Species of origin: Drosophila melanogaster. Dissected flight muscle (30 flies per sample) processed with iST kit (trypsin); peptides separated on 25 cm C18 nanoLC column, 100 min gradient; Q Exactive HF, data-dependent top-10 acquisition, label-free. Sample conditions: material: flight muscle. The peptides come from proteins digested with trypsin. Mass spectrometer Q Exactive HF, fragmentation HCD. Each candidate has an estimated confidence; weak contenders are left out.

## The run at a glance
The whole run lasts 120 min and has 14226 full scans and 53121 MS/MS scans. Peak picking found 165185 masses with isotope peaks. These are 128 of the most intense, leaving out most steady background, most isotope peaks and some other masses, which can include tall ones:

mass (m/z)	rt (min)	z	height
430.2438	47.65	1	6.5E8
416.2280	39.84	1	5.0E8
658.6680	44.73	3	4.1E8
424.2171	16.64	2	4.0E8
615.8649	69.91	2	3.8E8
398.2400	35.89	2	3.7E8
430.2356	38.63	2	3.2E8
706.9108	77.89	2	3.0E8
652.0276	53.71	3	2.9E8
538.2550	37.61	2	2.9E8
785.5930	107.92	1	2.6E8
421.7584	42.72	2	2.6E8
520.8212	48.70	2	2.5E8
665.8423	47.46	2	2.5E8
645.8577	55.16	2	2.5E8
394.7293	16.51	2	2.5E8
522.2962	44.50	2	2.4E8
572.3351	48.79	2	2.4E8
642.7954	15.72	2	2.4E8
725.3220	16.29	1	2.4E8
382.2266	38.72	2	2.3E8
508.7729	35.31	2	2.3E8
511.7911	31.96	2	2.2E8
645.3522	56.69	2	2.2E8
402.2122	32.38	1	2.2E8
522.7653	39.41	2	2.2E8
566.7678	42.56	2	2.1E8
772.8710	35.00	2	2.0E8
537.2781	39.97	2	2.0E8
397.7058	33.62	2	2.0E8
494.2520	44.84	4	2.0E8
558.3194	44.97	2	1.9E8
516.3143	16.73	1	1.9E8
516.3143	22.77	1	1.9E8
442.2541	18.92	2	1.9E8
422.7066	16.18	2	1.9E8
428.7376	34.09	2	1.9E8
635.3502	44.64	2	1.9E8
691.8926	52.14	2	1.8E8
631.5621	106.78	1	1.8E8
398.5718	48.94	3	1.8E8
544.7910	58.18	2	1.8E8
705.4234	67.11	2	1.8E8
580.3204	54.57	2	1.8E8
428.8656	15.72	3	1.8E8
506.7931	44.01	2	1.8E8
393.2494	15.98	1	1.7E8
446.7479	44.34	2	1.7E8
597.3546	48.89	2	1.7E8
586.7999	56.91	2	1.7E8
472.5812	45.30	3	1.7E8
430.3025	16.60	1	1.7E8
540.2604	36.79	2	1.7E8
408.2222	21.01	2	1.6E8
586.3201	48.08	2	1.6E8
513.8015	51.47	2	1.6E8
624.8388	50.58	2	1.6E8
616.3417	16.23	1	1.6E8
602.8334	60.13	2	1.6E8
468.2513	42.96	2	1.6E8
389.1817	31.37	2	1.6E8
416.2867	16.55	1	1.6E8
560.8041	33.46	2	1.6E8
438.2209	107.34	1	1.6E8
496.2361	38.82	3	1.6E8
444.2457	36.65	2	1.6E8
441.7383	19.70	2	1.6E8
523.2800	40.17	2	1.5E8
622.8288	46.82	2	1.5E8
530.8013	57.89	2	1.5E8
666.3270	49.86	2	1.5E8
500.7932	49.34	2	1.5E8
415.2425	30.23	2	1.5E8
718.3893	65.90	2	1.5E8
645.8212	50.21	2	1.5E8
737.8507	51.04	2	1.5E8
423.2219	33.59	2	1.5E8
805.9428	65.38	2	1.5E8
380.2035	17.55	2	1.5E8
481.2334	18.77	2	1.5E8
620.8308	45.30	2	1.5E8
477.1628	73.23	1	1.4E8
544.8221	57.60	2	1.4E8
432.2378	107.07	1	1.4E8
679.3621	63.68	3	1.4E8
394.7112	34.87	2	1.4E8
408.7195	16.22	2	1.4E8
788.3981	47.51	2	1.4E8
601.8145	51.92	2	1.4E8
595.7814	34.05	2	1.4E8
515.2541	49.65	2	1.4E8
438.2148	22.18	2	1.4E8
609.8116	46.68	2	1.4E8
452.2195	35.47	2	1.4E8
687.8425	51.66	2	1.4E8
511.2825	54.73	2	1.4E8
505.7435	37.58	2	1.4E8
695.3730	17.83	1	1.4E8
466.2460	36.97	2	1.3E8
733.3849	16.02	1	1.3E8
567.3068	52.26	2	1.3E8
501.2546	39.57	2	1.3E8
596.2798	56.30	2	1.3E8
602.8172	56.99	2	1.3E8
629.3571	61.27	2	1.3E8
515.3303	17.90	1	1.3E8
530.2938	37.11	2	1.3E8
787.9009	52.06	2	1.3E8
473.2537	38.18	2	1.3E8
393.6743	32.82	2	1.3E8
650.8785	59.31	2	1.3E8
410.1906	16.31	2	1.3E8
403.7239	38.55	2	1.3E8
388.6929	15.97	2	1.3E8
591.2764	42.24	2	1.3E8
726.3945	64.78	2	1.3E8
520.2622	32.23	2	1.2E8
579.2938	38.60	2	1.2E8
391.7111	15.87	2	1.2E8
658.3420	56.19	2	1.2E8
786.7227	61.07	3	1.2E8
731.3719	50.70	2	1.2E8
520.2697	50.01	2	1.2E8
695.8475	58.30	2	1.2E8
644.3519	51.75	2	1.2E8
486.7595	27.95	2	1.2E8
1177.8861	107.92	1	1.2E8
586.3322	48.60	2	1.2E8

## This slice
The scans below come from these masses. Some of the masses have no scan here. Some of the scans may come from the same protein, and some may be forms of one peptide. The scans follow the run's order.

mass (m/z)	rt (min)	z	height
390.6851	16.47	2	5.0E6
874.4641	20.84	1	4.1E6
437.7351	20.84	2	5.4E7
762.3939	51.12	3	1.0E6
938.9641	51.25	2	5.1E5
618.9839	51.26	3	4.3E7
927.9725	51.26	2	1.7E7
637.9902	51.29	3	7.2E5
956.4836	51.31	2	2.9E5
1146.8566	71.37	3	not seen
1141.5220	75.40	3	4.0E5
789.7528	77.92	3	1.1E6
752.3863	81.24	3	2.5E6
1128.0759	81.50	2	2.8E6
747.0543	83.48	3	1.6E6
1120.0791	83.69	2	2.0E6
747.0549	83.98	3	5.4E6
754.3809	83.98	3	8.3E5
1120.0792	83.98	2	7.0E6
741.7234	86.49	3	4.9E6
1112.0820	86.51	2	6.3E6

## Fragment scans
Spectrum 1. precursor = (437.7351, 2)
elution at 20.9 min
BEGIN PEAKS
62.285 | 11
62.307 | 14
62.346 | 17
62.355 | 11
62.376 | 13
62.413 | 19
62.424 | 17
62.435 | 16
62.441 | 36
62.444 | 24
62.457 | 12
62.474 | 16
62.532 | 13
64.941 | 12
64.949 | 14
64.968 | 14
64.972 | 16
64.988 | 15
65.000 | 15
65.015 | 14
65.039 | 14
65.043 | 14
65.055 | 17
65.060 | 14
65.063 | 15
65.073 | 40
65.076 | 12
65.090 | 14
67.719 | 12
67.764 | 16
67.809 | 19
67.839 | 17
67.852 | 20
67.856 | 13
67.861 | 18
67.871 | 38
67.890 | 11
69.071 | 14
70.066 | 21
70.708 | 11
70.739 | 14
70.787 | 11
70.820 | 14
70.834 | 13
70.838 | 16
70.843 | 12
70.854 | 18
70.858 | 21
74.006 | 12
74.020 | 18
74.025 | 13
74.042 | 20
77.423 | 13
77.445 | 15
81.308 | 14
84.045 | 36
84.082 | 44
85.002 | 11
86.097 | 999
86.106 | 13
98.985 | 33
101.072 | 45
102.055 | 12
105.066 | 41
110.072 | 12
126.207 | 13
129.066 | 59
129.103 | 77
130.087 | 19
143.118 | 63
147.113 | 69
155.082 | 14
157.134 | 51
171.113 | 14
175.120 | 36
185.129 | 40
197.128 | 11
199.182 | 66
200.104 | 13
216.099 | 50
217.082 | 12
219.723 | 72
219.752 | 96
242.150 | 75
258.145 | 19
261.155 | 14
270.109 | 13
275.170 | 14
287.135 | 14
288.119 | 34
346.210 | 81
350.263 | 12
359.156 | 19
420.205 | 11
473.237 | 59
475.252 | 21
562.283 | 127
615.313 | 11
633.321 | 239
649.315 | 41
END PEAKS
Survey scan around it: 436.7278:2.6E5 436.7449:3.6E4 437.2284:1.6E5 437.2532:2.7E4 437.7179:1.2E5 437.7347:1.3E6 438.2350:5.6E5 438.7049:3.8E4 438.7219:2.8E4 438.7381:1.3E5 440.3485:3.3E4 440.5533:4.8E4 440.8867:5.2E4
Peak labels:
mz,ion
147.113,y1 +K
275.170,y2 +Q
346.210,y3 +A
475.252,y4 +E
562.283,y5 +S
633.321,y6 +A
129.066,b2 +AG
242.150,b3 +I
129.103,y1-H2O
130.087,y1-NH3
258.145,y2-NH3
615.313,y6-H2O
101.072,a2
143.118,int(GI-CO)
157.134,int(IA-CO)
171.113,int(GI)
185.129,int(IA)
200.104,int(AQ)
217.082,int(SE)
270.109,int(ASE-H2O)
288.119,int(ASE)
359.156,int(ASEA)
84.045,Imm-E-H2O
84.082,Imm-K-NH3
86.097,Imm-L/I
102.055,Imm-E
Assignment: AGIASEAQK [99%]

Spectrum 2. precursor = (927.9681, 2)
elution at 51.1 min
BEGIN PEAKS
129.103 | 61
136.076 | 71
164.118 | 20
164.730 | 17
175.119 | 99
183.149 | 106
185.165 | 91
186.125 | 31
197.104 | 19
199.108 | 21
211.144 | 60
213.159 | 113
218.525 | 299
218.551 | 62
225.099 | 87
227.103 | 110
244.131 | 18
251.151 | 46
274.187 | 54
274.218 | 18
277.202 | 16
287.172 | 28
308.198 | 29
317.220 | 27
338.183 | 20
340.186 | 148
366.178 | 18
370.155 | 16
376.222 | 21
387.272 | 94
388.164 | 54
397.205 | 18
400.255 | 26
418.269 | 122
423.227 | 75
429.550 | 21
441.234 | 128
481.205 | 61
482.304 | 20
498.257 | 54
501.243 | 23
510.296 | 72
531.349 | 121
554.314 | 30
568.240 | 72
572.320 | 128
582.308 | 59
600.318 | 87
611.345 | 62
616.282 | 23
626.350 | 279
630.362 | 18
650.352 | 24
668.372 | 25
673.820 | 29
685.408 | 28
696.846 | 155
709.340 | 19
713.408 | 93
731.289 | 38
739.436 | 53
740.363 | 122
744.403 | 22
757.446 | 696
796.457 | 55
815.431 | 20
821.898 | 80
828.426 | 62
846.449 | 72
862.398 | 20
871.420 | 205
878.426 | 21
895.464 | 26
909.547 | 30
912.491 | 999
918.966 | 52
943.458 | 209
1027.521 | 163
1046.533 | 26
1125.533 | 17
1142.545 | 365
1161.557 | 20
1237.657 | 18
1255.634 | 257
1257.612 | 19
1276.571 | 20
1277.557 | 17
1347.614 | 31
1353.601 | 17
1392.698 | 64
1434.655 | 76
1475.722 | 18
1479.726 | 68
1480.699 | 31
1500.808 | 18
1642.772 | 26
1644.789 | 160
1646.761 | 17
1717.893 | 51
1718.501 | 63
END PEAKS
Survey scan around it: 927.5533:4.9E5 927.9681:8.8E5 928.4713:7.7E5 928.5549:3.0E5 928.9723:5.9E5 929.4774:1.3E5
Peak labels:
mz,ion
175.119,y1 +R
274.187,y2 +V
387.272,y3 +I
630.362,y5 +QD
744.403,y6 +N
815.431,y7 +A
912.491,y8 +P
1027.521,y9 +D
1142.545,y10 +D
1255.634,y11 +L
1392.698,y12 +H
696.846,y12^2+
1479.726,y13 +S
740.363,y13^2+
1642.772,y14 +Y
821.898,y14^2+
878.426,y15^2+ +L
213.159,b2 +VL
376.222,b3 +Y
600.318,b5 +SH
713.408,b6 +L
828.426,b7 +D
943.458,b8 +D
895.464,y8-NH3
1125.533,y10-NH3
582.308,b5-H2O
185.165,a2
572.320,a5
685.408,a6
918.966,prec-H2O^2+
197.104,int(SH-CO)
225.099,int(SH)
251.151,int(HL)
338.183,int(SHL)
366.178,int(HLD)
388.164,int(YSH)
481.205,int(HLDD)
501.243,int(LYSH)
136.076,Imm-Y
Assignment: VLYSHLDDPANQDIVR [99%]

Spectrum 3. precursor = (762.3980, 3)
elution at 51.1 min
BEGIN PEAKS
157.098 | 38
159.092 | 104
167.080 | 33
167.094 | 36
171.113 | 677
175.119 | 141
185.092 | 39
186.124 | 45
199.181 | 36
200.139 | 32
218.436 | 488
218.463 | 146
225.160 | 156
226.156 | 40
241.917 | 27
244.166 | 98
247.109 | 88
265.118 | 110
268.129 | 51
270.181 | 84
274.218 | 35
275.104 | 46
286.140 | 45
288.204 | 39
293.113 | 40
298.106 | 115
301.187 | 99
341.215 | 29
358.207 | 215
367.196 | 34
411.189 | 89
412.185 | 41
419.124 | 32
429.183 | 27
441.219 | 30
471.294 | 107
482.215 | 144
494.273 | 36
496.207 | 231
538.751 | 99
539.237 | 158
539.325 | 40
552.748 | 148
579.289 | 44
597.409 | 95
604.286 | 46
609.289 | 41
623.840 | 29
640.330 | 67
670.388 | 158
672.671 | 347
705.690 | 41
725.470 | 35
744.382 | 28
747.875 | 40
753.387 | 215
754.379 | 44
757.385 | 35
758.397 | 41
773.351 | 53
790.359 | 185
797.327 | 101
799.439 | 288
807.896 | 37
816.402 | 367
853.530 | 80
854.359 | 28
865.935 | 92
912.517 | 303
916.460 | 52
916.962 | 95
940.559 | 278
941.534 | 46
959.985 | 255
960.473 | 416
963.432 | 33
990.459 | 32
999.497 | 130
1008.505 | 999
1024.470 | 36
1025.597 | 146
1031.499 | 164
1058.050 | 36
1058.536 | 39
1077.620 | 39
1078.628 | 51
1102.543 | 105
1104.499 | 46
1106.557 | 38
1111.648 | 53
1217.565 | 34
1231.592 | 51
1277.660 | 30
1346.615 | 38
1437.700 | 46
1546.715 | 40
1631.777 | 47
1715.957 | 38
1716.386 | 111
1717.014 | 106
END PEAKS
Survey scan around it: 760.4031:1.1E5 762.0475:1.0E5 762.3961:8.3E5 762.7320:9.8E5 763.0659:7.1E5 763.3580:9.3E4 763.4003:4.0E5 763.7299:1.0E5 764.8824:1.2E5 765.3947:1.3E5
Peak labels:
mz,ion
244.166,y2 +PK
301.187,y3 +G
358.207,y4 +G
471.294,y5 +I
670.388,y7 +AQ
799.439,y8 +E
912.517,y9 +I
1025.597,y10 +L
747.875,y13^2+ +C(cam)DH(cam)
816.402,y14^2+ +H
865.935,y15^2+ +V
916.460,y16^2+ +T
959.985,y17^2+ +S
1008.505,y18^2+ +P
672.671,y18^3+
1058.050,y19^2+ +V
705.690,y19^3+
171.113,b2 +VA
270.181,b3 +V
226.156,y2-H2O
807.896,y14-NH3^2+
999.497,y18-H2O^2+
268.129,int(PST-H2O)
286.140,int(PST)
916.962,y16^2+ iso1
Assignment: VAVPSTVHC(cam)DH(cam)LIEAQIGGPK [70%] or VAVPSTVHC(cam)D(cam)HLIEAQIGGPK [5%]
Positional isomers that this scan does not fully resolve.

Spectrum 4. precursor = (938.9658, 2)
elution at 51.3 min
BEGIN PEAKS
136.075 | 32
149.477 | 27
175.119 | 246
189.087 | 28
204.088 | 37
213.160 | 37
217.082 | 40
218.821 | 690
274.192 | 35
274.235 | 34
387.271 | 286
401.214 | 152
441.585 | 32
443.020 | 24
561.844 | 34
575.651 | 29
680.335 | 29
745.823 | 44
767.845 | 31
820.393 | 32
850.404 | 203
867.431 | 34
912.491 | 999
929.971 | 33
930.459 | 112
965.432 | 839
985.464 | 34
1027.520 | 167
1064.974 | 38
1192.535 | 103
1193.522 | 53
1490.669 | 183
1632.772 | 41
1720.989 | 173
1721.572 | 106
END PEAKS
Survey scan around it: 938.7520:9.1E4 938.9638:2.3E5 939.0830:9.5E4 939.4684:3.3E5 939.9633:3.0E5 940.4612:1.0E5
Peak labels:
mz,ion
175.119,y1 +R
274.192,y2 +V
387.271,y3 +I
912.491,y8
1027.520,y9 +D
213.160,b2 +VL
850.404,b7
965.432,b8 +D
1490.669,b13
745.823,b13^2+
930.459,prec-NH3^2+
136.075,Imm-Y
Assignment: VLYSHLDDPANQDIVR with a sodium ion in place of a proton (+21.982 Da); the site is not settled [40%]

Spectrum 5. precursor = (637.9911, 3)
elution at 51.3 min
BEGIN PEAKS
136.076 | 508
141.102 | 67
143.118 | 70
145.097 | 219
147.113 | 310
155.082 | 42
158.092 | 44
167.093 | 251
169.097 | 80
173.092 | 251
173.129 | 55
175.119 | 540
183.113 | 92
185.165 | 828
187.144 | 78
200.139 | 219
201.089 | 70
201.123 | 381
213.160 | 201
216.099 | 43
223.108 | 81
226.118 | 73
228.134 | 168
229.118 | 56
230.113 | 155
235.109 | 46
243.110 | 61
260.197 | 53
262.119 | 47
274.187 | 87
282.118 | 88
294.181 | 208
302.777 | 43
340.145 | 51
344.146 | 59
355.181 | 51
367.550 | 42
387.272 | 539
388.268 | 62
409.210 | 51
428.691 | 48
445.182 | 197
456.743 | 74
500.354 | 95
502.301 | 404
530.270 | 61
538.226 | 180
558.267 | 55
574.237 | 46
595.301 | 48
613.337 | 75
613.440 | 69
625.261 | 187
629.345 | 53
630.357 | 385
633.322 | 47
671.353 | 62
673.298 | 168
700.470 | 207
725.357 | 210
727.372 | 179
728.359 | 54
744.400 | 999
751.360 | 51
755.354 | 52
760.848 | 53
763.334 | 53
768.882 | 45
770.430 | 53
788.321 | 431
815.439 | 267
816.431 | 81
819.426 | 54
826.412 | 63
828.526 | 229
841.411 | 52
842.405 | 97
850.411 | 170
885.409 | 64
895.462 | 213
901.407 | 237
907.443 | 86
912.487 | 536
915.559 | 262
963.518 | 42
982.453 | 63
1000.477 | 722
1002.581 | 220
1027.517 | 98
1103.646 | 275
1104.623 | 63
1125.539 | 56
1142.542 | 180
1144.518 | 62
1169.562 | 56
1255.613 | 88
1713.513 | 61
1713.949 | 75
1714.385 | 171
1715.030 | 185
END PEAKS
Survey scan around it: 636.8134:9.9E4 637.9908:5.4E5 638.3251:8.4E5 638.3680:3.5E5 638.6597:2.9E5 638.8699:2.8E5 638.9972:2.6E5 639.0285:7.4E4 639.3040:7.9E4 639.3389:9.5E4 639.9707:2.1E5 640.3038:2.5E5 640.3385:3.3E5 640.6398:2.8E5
Relative to scan 2, this peptide measures about 57.03 Da heavier. Shared peaks include scan 2's y3, y5, y6, y7, y8, y9, y10 and y11. Shifted by that mass, divided by the ion's charge: scan 2's b6 to 770.430, b8 to 1000.477, y12^2+ to 725.357, y13^2+ to 768.882, y14^2+ to 850.411.
Peak labels:
mz,ion
175.119,y1 +R
274.187,y2 +V
387.272,y3 +I
502.301,y4 +D
630.357,y5 +Q
744.400,y6 +N
815.439,y7 +A
912.487,y8 +P
456.743,y8^2+
1027.517,y9 +D
1142.542,y10 +D
1255.613,y11 +L
725.357,y12^2+ +H(cam)
768.882,y13^2+ +S
850.411,y14^2+ +Y
213.160,b2 +VL
770.430,b6
1000.477,b8 +DD
158.092,y1-NH3
613.337,y5-NH3
727.372,y6-NH3
895.462,y8-NH3
841.411,y14-H2O^2+
982.453,b8-H2O
185.165,a2
141.102,int(PA-CO)
169.097,int(PA)
201.123,int(LD-CO)
229.118,int(LD)
243.110,int(NQ)
282.118,int(SH(cam))
344.146,int(LDD)
445.182,int(YSH(cam))
538.226,int(H(cam)LDD)
558.267,int(LYSH(cam))
136.076,Imm-Y
Assignment: VLYSH(cam)LDDPANQDIVR [90%]

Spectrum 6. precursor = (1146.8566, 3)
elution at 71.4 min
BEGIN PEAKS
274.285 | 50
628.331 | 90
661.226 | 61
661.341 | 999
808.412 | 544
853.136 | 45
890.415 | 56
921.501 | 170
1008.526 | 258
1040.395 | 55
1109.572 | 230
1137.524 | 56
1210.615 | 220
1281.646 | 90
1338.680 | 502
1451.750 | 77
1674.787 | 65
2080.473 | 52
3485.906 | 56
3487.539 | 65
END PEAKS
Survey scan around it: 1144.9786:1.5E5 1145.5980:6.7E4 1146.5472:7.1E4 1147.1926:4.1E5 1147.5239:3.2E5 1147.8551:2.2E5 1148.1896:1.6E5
Peak labels:
mz,ion
661.341,y5
808.412,y6 +F
921.501,y7 +L
1008.526,y8 +S
1109.572,y9 +T
1210.615,y10 +T
1281.646,y11 +A
1338.680,y12 +G
1451.750,y13 +I
Assignment: GVDSISC(cam)TGM(ox)ATIC(cam)NM(ox)GAEIGATTSLFPFNQR [90%]

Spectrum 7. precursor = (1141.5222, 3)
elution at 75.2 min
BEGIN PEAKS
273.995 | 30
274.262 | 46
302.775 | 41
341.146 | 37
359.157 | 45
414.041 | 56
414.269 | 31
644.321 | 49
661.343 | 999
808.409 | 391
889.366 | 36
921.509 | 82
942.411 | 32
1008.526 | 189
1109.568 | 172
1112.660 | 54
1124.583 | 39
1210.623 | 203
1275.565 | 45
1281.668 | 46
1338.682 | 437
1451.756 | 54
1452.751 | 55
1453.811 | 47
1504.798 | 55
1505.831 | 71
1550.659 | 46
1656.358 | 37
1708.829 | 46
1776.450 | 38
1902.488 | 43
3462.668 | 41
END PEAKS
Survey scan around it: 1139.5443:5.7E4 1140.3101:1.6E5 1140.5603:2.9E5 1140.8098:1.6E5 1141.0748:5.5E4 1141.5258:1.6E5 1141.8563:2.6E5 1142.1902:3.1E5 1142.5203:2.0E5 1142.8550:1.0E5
Against scan 6, the neutral mass is about 16.00 Da lighter. Shared peaks include scan 6's y5, y6, y8, y9, y10, y11, y12 and y13.
Peak labels:
mz,ion
661.343,y5
808.409,y6 +F
1008.526,y8 +SL
1109.568,y9 +T
1210.623,y10 +T
1281.668,y11 +A
1338.682,y12 +G
1451.756,y13 +I
359.157,b4
644.321,y5-NH3
341.146,b4-H2O
1275.565,b13-H2O
1452.751,y13 iso1
Assignment: GVDSISC(cam)TGMATIC(cam)NM(ox)GAEIGATTSLFPFNQR [75%] or GVDSISC(cam)TGM(ox)ATIC(cam)NMGAEIGATTSLFPFNQR [15%]
Positional isomers that this scan does not fully resolve.

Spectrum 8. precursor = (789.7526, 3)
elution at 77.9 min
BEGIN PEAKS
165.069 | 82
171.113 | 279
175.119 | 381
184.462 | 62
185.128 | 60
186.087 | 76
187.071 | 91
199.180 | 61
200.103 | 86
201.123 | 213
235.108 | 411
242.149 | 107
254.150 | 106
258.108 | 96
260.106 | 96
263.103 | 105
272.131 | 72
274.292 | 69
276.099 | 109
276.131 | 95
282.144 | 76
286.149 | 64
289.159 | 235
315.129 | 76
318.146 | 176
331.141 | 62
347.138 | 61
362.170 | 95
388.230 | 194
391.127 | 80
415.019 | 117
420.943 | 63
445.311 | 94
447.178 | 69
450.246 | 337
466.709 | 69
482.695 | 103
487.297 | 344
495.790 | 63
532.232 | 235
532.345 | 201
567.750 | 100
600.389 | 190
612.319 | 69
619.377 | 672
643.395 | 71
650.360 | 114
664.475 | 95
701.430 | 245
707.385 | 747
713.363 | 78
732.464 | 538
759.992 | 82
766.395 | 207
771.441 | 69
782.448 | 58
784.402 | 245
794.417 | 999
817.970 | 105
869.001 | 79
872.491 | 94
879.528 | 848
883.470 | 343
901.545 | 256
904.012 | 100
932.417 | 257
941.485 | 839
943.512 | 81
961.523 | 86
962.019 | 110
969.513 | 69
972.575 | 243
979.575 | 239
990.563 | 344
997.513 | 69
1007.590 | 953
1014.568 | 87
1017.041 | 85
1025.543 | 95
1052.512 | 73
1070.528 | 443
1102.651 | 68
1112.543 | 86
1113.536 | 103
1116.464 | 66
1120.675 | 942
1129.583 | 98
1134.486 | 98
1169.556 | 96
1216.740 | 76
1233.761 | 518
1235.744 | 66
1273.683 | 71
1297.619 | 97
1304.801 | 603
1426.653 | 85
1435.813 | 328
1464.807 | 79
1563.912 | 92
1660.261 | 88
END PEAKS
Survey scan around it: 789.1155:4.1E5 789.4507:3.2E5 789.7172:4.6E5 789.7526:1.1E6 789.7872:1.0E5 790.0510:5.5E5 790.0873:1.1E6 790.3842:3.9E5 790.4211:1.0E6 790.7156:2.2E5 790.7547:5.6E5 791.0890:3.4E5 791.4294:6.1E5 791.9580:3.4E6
Peak labels:
mz,ion
445.311,y4
532.345,y5 +S
619.377,y6 +S
732.464,y7 +I
879.528,y8 +F
1007.590,y9 +Q
1120.675,y10 +L
1233.761,y11 +L
1304.801,y12 +A
1435.813,y13 +M
1563.912,y14 +Q
782.448,y14^2+
817.970,y15^2+ +A
904.012,y17^2+ +AT
961.523,y18^2+ +D
1025.543,y19^2+ +Q
171.113,b2 +VA
318.146,b3 +M(ox)
932.417,b9
1134.486,b11 +MA
990.563,y9-NH3
495.790,y9-NH3^2+
1102.651,y10-H2O
1216.740,y11-NH3
1017.041,y19-NH3^2+
254.150,b3-CH4SO
1116.464,b11-H2O
315.129,int(QDA)
331.141,int(AQM)
347.138,int(AM(ox)Q)
391.127,int(M(ox)QD)
962.019,y18^2+ iso1
Assignment: VAM(ox)QDATAQMALLQFISSGLKK [99%]
Apparently also in the isolation window: DFVLHTAVNDGQEFSGSIFQR, charge 3, m/z 789.72; its peaks: y1 175.119, b2 263.103, b3 362.170, y3 450.246, y5 650.360, y6 707.385, b6 713.363, b7 784.402, y7 794.417, b8 883.470, y8 941.485, b9 997.513, y9 1070.528, b10 1112.543, b11 1169.556, b12 1297.619, b13 1426.653

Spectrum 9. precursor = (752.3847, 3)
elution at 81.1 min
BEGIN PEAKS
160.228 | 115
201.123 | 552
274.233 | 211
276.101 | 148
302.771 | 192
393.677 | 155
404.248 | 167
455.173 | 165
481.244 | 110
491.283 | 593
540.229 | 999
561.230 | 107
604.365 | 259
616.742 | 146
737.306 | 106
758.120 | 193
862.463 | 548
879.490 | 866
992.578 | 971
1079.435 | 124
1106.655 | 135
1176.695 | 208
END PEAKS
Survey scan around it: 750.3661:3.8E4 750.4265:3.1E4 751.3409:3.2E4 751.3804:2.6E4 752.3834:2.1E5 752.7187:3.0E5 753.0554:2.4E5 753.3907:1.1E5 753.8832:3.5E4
Peak labels:
mz,ion
404.248,y4
491.283,y5 +S
604.365,y6 +I
879.490,y8 +QF
992.578,y9 +L
1176.695,y11 +AL
561.230,b5
1079.435,b10
862.463,y8-NH3
201.123,int(IS)
276.101,int(M(ox)Q)
Assignment: VAM(ox)QDATAQM(ox)ALLQFISSGLK [90%]

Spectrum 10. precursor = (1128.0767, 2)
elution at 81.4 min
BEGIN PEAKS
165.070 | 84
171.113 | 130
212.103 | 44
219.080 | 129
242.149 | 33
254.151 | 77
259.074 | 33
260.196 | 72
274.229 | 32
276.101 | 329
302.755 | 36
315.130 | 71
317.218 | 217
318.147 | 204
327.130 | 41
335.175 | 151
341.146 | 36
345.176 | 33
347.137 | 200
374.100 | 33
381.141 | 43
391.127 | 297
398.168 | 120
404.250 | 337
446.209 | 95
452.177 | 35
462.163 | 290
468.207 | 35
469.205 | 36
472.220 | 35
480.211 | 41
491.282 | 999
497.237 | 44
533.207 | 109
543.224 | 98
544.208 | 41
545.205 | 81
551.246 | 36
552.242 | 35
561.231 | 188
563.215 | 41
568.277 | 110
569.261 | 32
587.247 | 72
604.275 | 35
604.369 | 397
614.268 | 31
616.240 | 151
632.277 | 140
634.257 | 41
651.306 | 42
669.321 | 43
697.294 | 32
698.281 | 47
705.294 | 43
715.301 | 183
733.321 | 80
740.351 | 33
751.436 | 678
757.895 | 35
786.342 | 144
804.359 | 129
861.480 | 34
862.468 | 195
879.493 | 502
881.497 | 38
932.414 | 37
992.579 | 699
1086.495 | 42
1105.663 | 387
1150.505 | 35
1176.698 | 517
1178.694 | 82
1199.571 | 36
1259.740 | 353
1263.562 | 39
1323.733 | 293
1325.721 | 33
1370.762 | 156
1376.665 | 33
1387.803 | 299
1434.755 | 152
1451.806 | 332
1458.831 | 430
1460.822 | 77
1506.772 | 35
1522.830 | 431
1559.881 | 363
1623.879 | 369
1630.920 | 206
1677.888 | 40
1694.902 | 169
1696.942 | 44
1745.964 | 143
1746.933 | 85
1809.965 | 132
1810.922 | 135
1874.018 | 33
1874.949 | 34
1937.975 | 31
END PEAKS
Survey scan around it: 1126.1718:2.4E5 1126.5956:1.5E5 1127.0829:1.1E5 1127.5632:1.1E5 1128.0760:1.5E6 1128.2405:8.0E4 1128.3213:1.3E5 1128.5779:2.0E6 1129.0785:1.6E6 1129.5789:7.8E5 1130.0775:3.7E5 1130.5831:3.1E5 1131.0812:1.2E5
Same neutral mass as scan 9, in a different charge state and at about the same time. Recurring here: scan 9's b5, y4, y5, y6, y8, y9 and y11.
Peak labels:
mz,ion
260.196,y2 +LK
317.218,y3 +G
404.250,y4 +S
491.282,y5 +S
604.369,y6 +I
751.436,y7 +F
879.493,y8 +Q
992.579,y9 +L
1105.663,y10 +L
1176.698,y11 +A
1323.733,y12 +M(ox)
1451.806,y13 +Q
1522.830,y14 +A
1623.879,y15 +T
1694.902,y16 +A
1809.965,y17 +D
1937.975,y18 +Q
171.113,b2 +VA
318.147,b3 +M(ox)
446.209,b4 +Q
561.231,b5 +D
632.277,b6 +A
733.321,b7 +T
804.359,b8 +A
932.414,b9 +Q
1150.505,b11 +M(ox)A
1263.562,b12 +L
1376.665,b13 +L
861.480,y8-H2O
862.468,y8-NH3
1259.740,y12-CH4SO
1387.803,y13-CH4SO
1434.755,y13-NH3
1458.831,y14-CH4SO
1559.881,y15-CH4SO
1630.920,y16-CH4SO
1677.888,y16-NH3
254.151,b3-CH4SO
497.237,b5-CH4SO
543.224,b5-H2O
544.208,b5-NH3
568.277,b6-CH4SO
614.268,b6-H2O
669.321,b7-CH4SO
715.301,b7-H2O
786.342,b8-H2O
1086.495,b11-CH4SO
1199.571,b12-CH4SO
604.275,a6
219.080,int(AM(ox))
242.149,int(LQ)
276.101,int(M(ox)Q)
315.130,int(QDA)
345.176,int(ISSG)
347.137,int(AM(ox)Q)
391.127,int(M(ox)QD)
462.163,int(AM(ox)QD)
Assignment: VAM(ox)QDATAQM(ox)ALLQFISSGLK [99%]

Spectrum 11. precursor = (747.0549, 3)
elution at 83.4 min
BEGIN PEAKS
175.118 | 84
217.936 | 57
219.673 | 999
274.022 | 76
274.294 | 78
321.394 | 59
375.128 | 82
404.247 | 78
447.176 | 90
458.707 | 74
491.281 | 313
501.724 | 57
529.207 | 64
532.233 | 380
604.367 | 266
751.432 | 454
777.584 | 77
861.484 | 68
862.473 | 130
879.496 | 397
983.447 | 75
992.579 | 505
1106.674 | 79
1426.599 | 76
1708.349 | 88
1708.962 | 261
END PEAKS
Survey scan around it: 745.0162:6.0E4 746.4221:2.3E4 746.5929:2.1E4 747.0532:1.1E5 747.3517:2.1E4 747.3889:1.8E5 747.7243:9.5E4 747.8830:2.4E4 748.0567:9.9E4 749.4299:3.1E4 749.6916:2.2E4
Compared with scan 9, this peptide measures about 15.99 Da lighter. The peaks in common include that scan's y4, y5, y6, y8 and y9.
Peak labels:
mz,ion
404.247,y4
491.281,y5 +S
604.367,y6 +I
751.432,y7 +F
879.496,y8 +Q
992.579,y9 +L
861.484,y8-H2O
862.473,y8-NH3
Assignment: VAMQDATAQM(ox)ALLQFISSGLK [55%] or VAM(ox)QDATAQMALLQFISSGLK [35%]
Positional isomers that this scan does not fully resolve.

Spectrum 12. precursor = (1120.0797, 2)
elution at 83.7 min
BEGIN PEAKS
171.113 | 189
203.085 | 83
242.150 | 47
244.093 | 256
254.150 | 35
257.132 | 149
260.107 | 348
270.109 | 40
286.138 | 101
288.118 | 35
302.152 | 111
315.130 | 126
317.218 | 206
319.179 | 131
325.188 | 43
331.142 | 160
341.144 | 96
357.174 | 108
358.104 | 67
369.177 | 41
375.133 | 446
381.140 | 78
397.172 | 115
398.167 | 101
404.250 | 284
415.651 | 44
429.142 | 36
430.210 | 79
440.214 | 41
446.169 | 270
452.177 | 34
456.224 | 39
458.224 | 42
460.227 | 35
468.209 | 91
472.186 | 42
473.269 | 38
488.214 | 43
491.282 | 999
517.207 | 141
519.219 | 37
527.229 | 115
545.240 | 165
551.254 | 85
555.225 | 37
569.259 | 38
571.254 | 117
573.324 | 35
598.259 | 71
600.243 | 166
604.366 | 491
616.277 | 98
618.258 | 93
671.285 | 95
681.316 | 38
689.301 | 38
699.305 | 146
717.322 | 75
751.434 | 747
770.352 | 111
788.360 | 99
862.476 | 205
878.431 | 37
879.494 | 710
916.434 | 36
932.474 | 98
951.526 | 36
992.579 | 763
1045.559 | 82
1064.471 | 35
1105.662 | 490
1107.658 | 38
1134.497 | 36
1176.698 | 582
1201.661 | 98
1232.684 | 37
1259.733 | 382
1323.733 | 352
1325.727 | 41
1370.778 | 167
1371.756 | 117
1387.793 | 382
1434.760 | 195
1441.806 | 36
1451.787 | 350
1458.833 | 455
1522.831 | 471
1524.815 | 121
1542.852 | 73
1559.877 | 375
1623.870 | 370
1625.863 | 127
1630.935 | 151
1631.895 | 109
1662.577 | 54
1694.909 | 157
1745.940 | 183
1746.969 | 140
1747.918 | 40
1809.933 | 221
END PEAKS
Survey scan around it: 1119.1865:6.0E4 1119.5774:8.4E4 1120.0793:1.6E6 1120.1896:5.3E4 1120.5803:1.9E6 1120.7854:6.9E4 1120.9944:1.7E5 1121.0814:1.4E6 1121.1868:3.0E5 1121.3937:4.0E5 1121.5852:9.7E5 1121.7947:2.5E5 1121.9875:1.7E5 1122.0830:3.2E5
Relative to scan 9, the neutral mass is about 15.99 Da lighter. Shared peaks include that scan's y4, y5, y6, y8, y9 and y11. Shifted by that mass: scan 9's b5 to 545.240.
Peak labels:
mz,ion
317.218,y3 +GLK
404.250,y4 +S
491.282,y5 +S
604.366,y6 +I
751.434,y7 +F
879.494,y8 +Q
992.579,y9 +L
1105.662,y10 +L
1176.698,y11 +A
1323.733,y12 +M(ox)
1451.787,y13 +Q
1522.831,y14 +A
1623.870,y15 +T
1694.909,y16 +A
1809.933,y17 +D
171.113,b2 +VA
302.152,b3 +M
430.210,b4 +Q
545.240,b5 +D
616.277,b6 +A
717.322,b7 +T
788.360,b8 +A
1134.497,b11 +QM(ox)A
473.269,y5-H2O
1259.733,y12-CH4SO
1387.793,y13-CH4SO
1434.760,y13-NH3
1458.833,y14-CH4SO
1559.877,y15-CH4SO
1745.940,y17-CH4SO
527.229,b5-H2O
770.352,b8-H2O
203.085,int(AM)
242.150,int(LQ)
244.093,int(QD)
260.107,int(MQ)
270.109,int(DAT-H2O)
288.118,int(DAT)
315.130,int(QDA)
331.142,int(AMQ)
375.133,int(MQD)
446.169,int(AMQD)
Assignment: VAMQDATAQM(ox)ALLQFISSGLK [99%]

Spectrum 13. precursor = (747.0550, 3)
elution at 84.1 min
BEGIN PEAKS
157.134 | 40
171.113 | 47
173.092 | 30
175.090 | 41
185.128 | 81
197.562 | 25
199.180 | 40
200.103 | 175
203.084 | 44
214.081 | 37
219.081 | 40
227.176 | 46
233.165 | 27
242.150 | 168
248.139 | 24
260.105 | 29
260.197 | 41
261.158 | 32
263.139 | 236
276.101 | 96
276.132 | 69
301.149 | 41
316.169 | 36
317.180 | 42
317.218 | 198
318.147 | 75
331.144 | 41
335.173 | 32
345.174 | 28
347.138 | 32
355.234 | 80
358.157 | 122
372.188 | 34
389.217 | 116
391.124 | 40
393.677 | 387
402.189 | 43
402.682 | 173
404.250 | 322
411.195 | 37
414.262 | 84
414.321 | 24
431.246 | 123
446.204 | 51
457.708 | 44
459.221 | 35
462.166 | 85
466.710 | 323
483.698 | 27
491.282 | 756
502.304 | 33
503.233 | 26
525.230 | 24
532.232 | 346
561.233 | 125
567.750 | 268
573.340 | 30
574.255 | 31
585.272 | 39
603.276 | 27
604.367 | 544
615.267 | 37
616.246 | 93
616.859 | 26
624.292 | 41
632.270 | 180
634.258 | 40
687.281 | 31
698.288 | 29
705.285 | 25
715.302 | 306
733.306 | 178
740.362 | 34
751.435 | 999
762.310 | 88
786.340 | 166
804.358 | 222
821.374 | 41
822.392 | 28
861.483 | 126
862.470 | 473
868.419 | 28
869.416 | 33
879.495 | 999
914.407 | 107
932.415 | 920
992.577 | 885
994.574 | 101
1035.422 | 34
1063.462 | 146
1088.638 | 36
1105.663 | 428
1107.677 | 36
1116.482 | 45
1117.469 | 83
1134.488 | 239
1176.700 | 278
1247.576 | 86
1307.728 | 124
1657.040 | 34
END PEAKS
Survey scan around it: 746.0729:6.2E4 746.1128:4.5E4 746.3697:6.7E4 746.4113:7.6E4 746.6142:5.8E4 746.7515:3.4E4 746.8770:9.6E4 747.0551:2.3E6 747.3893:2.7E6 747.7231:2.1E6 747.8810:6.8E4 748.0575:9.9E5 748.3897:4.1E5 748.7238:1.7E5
Same neutral mass as scan 12, in a different charge state and at about the same time. A modification may sit on another residue here, which would move the fragments between the two sites. Recurring here: scan 12's y4, y5, y6, y7, y8, y9, y10 and y11.
Peak labels:
mz,ion
260.197,y2 +LK
317.218,y3 +G
404.250,y4 +S
491.282,y5 +S
604.367,y6 +I
751.435,y7 +F
879.495,y8 +Q
992.577,y9 +L
1105.663,y10 +L
1176.700,y11 +A
1307.728,y12 +M
171.113,b2 +VA
318.147,b3 +M(ox)
446.204,b4 +Q
561.233,b5 +D
632.270,b6 +A
804.358,b8 +TA
932.415,b9 +Q
1063.462,b10 +M
1134.488,b11 +A
1247.576,b12 +L
861.483,y8-H2O
862.470,y8-NH3
431.246,y8-H2O^2+
1088.638,y10-NH3
715.302,b7-H2O
740.362,b8-CH4SO
786.340,b8-H2O
868.419,b9-CH4SO
914.407,b9-H2O
1116.482,b11-H2O
1117.469,b11-NH3
157.134,int(AL-CO)
173.092,int(AT)
175.090,int(MA-CO)
185.128,int(AL)
199.180,int(LL-CO)
200.103,int(AQ)
203.084,int(MA)
219.081,int(AM(ox))
227.176,int(LL)
233.165,int(FI-CO)
242.150,int(LQ)
248.139,int(QF-CO)
260.105,int(QM)
261.158,int(FI)
276.101,int(M(ox)Q)
276.132,int(QF)
301.149,int(TAQ)
316.169,int(MAL)
331.144,int(AQM)
347.138,int(AM(ox)Q)
355.234,int(LLQ)
372.188,int(ATAQ)
389.217,int(LQF)
462.166,int(AM(ox)QD)
502.304,int(LLQF)
Assignment: VAM(ox)QDATAQMALLQFISSGLK [99%]

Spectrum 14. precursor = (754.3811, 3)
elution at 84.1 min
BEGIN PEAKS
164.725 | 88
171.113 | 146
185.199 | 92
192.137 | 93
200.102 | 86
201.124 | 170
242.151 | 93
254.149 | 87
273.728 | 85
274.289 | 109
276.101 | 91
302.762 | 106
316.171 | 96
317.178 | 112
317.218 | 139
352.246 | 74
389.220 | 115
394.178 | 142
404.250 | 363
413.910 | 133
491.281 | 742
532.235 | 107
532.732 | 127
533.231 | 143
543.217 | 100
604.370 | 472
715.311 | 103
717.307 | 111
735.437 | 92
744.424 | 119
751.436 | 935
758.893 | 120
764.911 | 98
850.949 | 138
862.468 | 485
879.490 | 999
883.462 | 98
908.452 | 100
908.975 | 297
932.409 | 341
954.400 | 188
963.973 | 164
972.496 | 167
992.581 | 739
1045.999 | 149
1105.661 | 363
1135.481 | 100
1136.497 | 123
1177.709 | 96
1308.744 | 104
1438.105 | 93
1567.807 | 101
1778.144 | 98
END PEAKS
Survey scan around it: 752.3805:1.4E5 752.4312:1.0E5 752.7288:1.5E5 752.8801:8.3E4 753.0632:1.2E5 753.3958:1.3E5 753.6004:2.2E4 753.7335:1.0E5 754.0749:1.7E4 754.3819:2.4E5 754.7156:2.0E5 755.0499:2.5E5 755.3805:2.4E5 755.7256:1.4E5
Peak labels: none made
Assignment: no reliable match

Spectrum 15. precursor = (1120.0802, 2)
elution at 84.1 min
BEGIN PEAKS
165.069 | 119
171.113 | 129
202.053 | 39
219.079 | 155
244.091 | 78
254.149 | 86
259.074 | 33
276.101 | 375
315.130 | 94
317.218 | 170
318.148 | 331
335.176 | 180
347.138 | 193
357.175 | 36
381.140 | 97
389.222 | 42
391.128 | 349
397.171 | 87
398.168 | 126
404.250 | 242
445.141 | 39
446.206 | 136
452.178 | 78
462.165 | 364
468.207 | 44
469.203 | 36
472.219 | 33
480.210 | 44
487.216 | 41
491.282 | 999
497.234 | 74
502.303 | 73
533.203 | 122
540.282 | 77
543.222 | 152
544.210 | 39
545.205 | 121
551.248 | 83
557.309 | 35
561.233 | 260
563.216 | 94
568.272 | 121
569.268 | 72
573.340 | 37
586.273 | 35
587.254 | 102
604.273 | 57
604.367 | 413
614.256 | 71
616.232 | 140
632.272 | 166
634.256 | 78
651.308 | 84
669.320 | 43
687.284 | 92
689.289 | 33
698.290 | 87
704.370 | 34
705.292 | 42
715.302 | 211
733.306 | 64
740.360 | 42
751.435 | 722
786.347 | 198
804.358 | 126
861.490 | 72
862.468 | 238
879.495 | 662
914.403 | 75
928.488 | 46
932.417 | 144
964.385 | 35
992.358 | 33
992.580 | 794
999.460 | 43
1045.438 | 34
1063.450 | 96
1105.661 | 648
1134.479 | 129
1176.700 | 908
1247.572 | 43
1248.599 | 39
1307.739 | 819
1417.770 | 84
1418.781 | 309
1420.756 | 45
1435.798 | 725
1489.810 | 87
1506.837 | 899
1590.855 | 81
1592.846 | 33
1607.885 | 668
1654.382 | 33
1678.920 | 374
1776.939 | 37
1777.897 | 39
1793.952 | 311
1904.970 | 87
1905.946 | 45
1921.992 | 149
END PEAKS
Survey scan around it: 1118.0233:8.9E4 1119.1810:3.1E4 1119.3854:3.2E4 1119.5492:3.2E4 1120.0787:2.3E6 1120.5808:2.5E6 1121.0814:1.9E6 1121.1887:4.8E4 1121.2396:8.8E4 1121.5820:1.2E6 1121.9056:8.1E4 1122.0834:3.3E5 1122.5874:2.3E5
The same precursor as scan 12 and at about the same time. A modification may sit on another residue here, which would move the fragments between the two sites. Recurring here: that scan's y4, y5, y6, y7, y8, y9, y10 and y11.
Peak labels:
mz,ion
317.218,y3 +GLK
404.250,y4 +S
491.282,y5 +S
604.367,y6 +I
751.435,y7 +F
879.495,y8 +Q
992.580,y9 +L
1105.661,y10 +L
1176.700,y11 +A
1307.739,y12 +M
1435.798,y13 +Q
1506.837,y14 +A
1607.885,y15 +T
1678.920,y16 +A
1793.952,y17 +D
1921.992,y18 +Q
171.113,b2 +VA
318.148,b3 +M(ox)
446.206,b4 +Q
561.233,b5 +D
632.272,b6 +A
804.358,b8 +TA
932.417,b9 +Q
1063.450,b10 +M
1247.572,b12 +AL
861.490,y8-H2O
862.468,y8-NH3
1418.781,y13-NH3
1489.810,y14-NH3
1590.855,y15-NH3
1904.970,y18-NH3
254.149,b3-CH4SO
497.234,b5-CH4SO
543.222,b5-H2O
544.210,b5-NH3
568.272,b6-CH4SO
614.256,b6-H2O
669.320,b7-CH4SO
715.302,b7-H2O
740.360,b8-CH4SO
786.347,b8-H2O
914.403,b9-H2O
999.460,b10-CH4SO
1045.438,b10-H2O
604.273,a6
219.079,int(AM(ox))
244.091,int(QD)
276.101,int(M(ox)Q)
315.130,int(QDA)
347.138,int(AM(ox)Q)
391.128,int(M(ox)QD)
462.165,int(AM(ox)QD)
502.303,int(LLQF)
Assignment: VAM(ox)QDATAQMALLQFISSGLK [99%]

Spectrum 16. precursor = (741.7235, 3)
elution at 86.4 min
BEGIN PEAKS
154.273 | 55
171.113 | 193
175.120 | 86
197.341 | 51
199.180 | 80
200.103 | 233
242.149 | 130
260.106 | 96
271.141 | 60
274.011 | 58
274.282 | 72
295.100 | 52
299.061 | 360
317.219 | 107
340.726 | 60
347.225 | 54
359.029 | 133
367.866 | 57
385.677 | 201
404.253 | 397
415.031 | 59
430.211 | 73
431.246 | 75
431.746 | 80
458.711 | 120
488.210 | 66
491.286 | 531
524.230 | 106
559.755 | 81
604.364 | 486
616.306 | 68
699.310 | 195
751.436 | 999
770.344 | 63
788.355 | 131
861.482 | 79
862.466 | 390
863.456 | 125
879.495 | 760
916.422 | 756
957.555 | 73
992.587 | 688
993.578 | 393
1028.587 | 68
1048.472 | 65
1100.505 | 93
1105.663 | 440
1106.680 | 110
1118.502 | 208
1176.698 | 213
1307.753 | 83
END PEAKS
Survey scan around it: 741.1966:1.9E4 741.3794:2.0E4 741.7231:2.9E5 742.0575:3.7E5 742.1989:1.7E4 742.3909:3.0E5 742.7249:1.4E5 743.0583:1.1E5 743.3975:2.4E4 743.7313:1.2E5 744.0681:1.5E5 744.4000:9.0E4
Against scan 13, the neutral mass is about 15.99 Da lighter. Recurring here: that scan's y5, y6, y7, y8, y9, y10, y11 and y12. Moved by the same mass: scan 13's b4 to 430.211, b8 to 788.355, b9 to 916.422, b11 to 1118.502.
Peak labels:
mz,ion
317.219,y3 +GLK
404.253,y4 +S
491.286,y5 +S
604.364,y6 +I
751.436,y7 +F
879.495,y8 +Q
992.587,y9 +L
1105.663,y10 +L
1176.698,y11 +A
1307.753,y12 +M
171.113,b2 +VA
430.211,b4 +MQ
788.355,b8
916.422,b9 +Q
1118.502,b11 +MA
861.482,y8-H2O
862.466,y8-NH3
431.246,y8-H2O^2+
431.746,y8-NH3^2+
699.310,b7-H2O
770.344,b8-H2O
1100.505,b11-H2O
200.103,int(AQ)
242.149,int(LQ)
260.106,int(MQ)
Assignment: VAMQDATAQMALLQFISSGLK [99%]

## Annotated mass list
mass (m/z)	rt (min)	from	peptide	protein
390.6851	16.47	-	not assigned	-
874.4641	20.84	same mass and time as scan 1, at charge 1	AGIASEAQK	mAcon1
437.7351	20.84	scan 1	AGIASEAQK	mAcon1
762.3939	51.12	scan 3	VAVPSTVHC(cam)DH(cam)LIEAQIGGPK (uncertain)	mAcon1, if the peptide is right
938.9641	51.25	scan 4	VLYSHLDDPANQDIVR and a sodium ion in place of a proton (+21.982 Da), position not fixed by the fragments (only a guess)	mAcon1, if the peptide is right
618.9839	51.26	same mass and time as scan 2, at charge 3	VLYSHLDDPANQDIVR	mAcon1
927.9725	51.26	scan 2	VLYSHLDDPANQDIVR	mAcon1
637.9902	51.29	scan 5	VLYSH(cam)LDDPANQDIVR	mAcon1
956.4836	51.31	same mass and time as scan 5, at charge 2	VLYSH(cam)LDDPANQDIVR	mAcon1
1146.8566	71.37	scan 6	GVDSISC(cam)TGM(ox)ATIC(cam)NM(ox)GAEIGATTSLFPFNQR	mAcon1
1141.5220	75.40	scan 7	GVDSISC(cam)TGMATIC(cam)NM(ox)GAEIGATTSLFPFNQR (site uncertain)	mAcon1
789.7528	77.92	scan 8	VAM(ox)QDATAQMALLQFISSGLKK	mAcon1
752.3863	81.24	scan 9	VAM(ox)QDATAQM(ox)ALLQFISSGLK	mAcon1
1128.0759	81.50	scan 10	VAM(ox)QDATAQM(ox)ALLQFISSGLK	mAcon1
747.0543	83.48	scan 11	VAMQDATAQM(ox)ALLQFISSGLK (site uncertain)	mAcon1
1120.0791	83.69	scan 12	VAMQDATAQM(ox)ALLQFISSGLK	mAcon1
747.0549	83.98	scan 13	VAM(ox)QDATAQMALLQFISSGLK	mAcon1
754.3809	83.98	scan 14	not assigned	-
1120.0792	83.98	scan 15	VAM(ox)QDATAQMALLQFISSGLK	mAcon1
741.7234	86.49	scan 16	VAMQDATAQMALLQFISSGLK	mAcon1
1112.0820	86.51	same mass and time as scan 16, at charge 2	VAMQDATAQMALLQFISSGLK	mAcon1

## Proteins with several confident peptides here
- Scans 1, 2, 5, 6, 7, 8, 9, 10, 11, 12, 13, 15 and 16: 5 peptides of Aconitate hydratase, mitochondrial (mAcon1, Q9VIE8). These scans cover residues 76-91, 103-124, 278-309 and 320-328 of its 787 residues. Scans 3 and 4 may belong here too.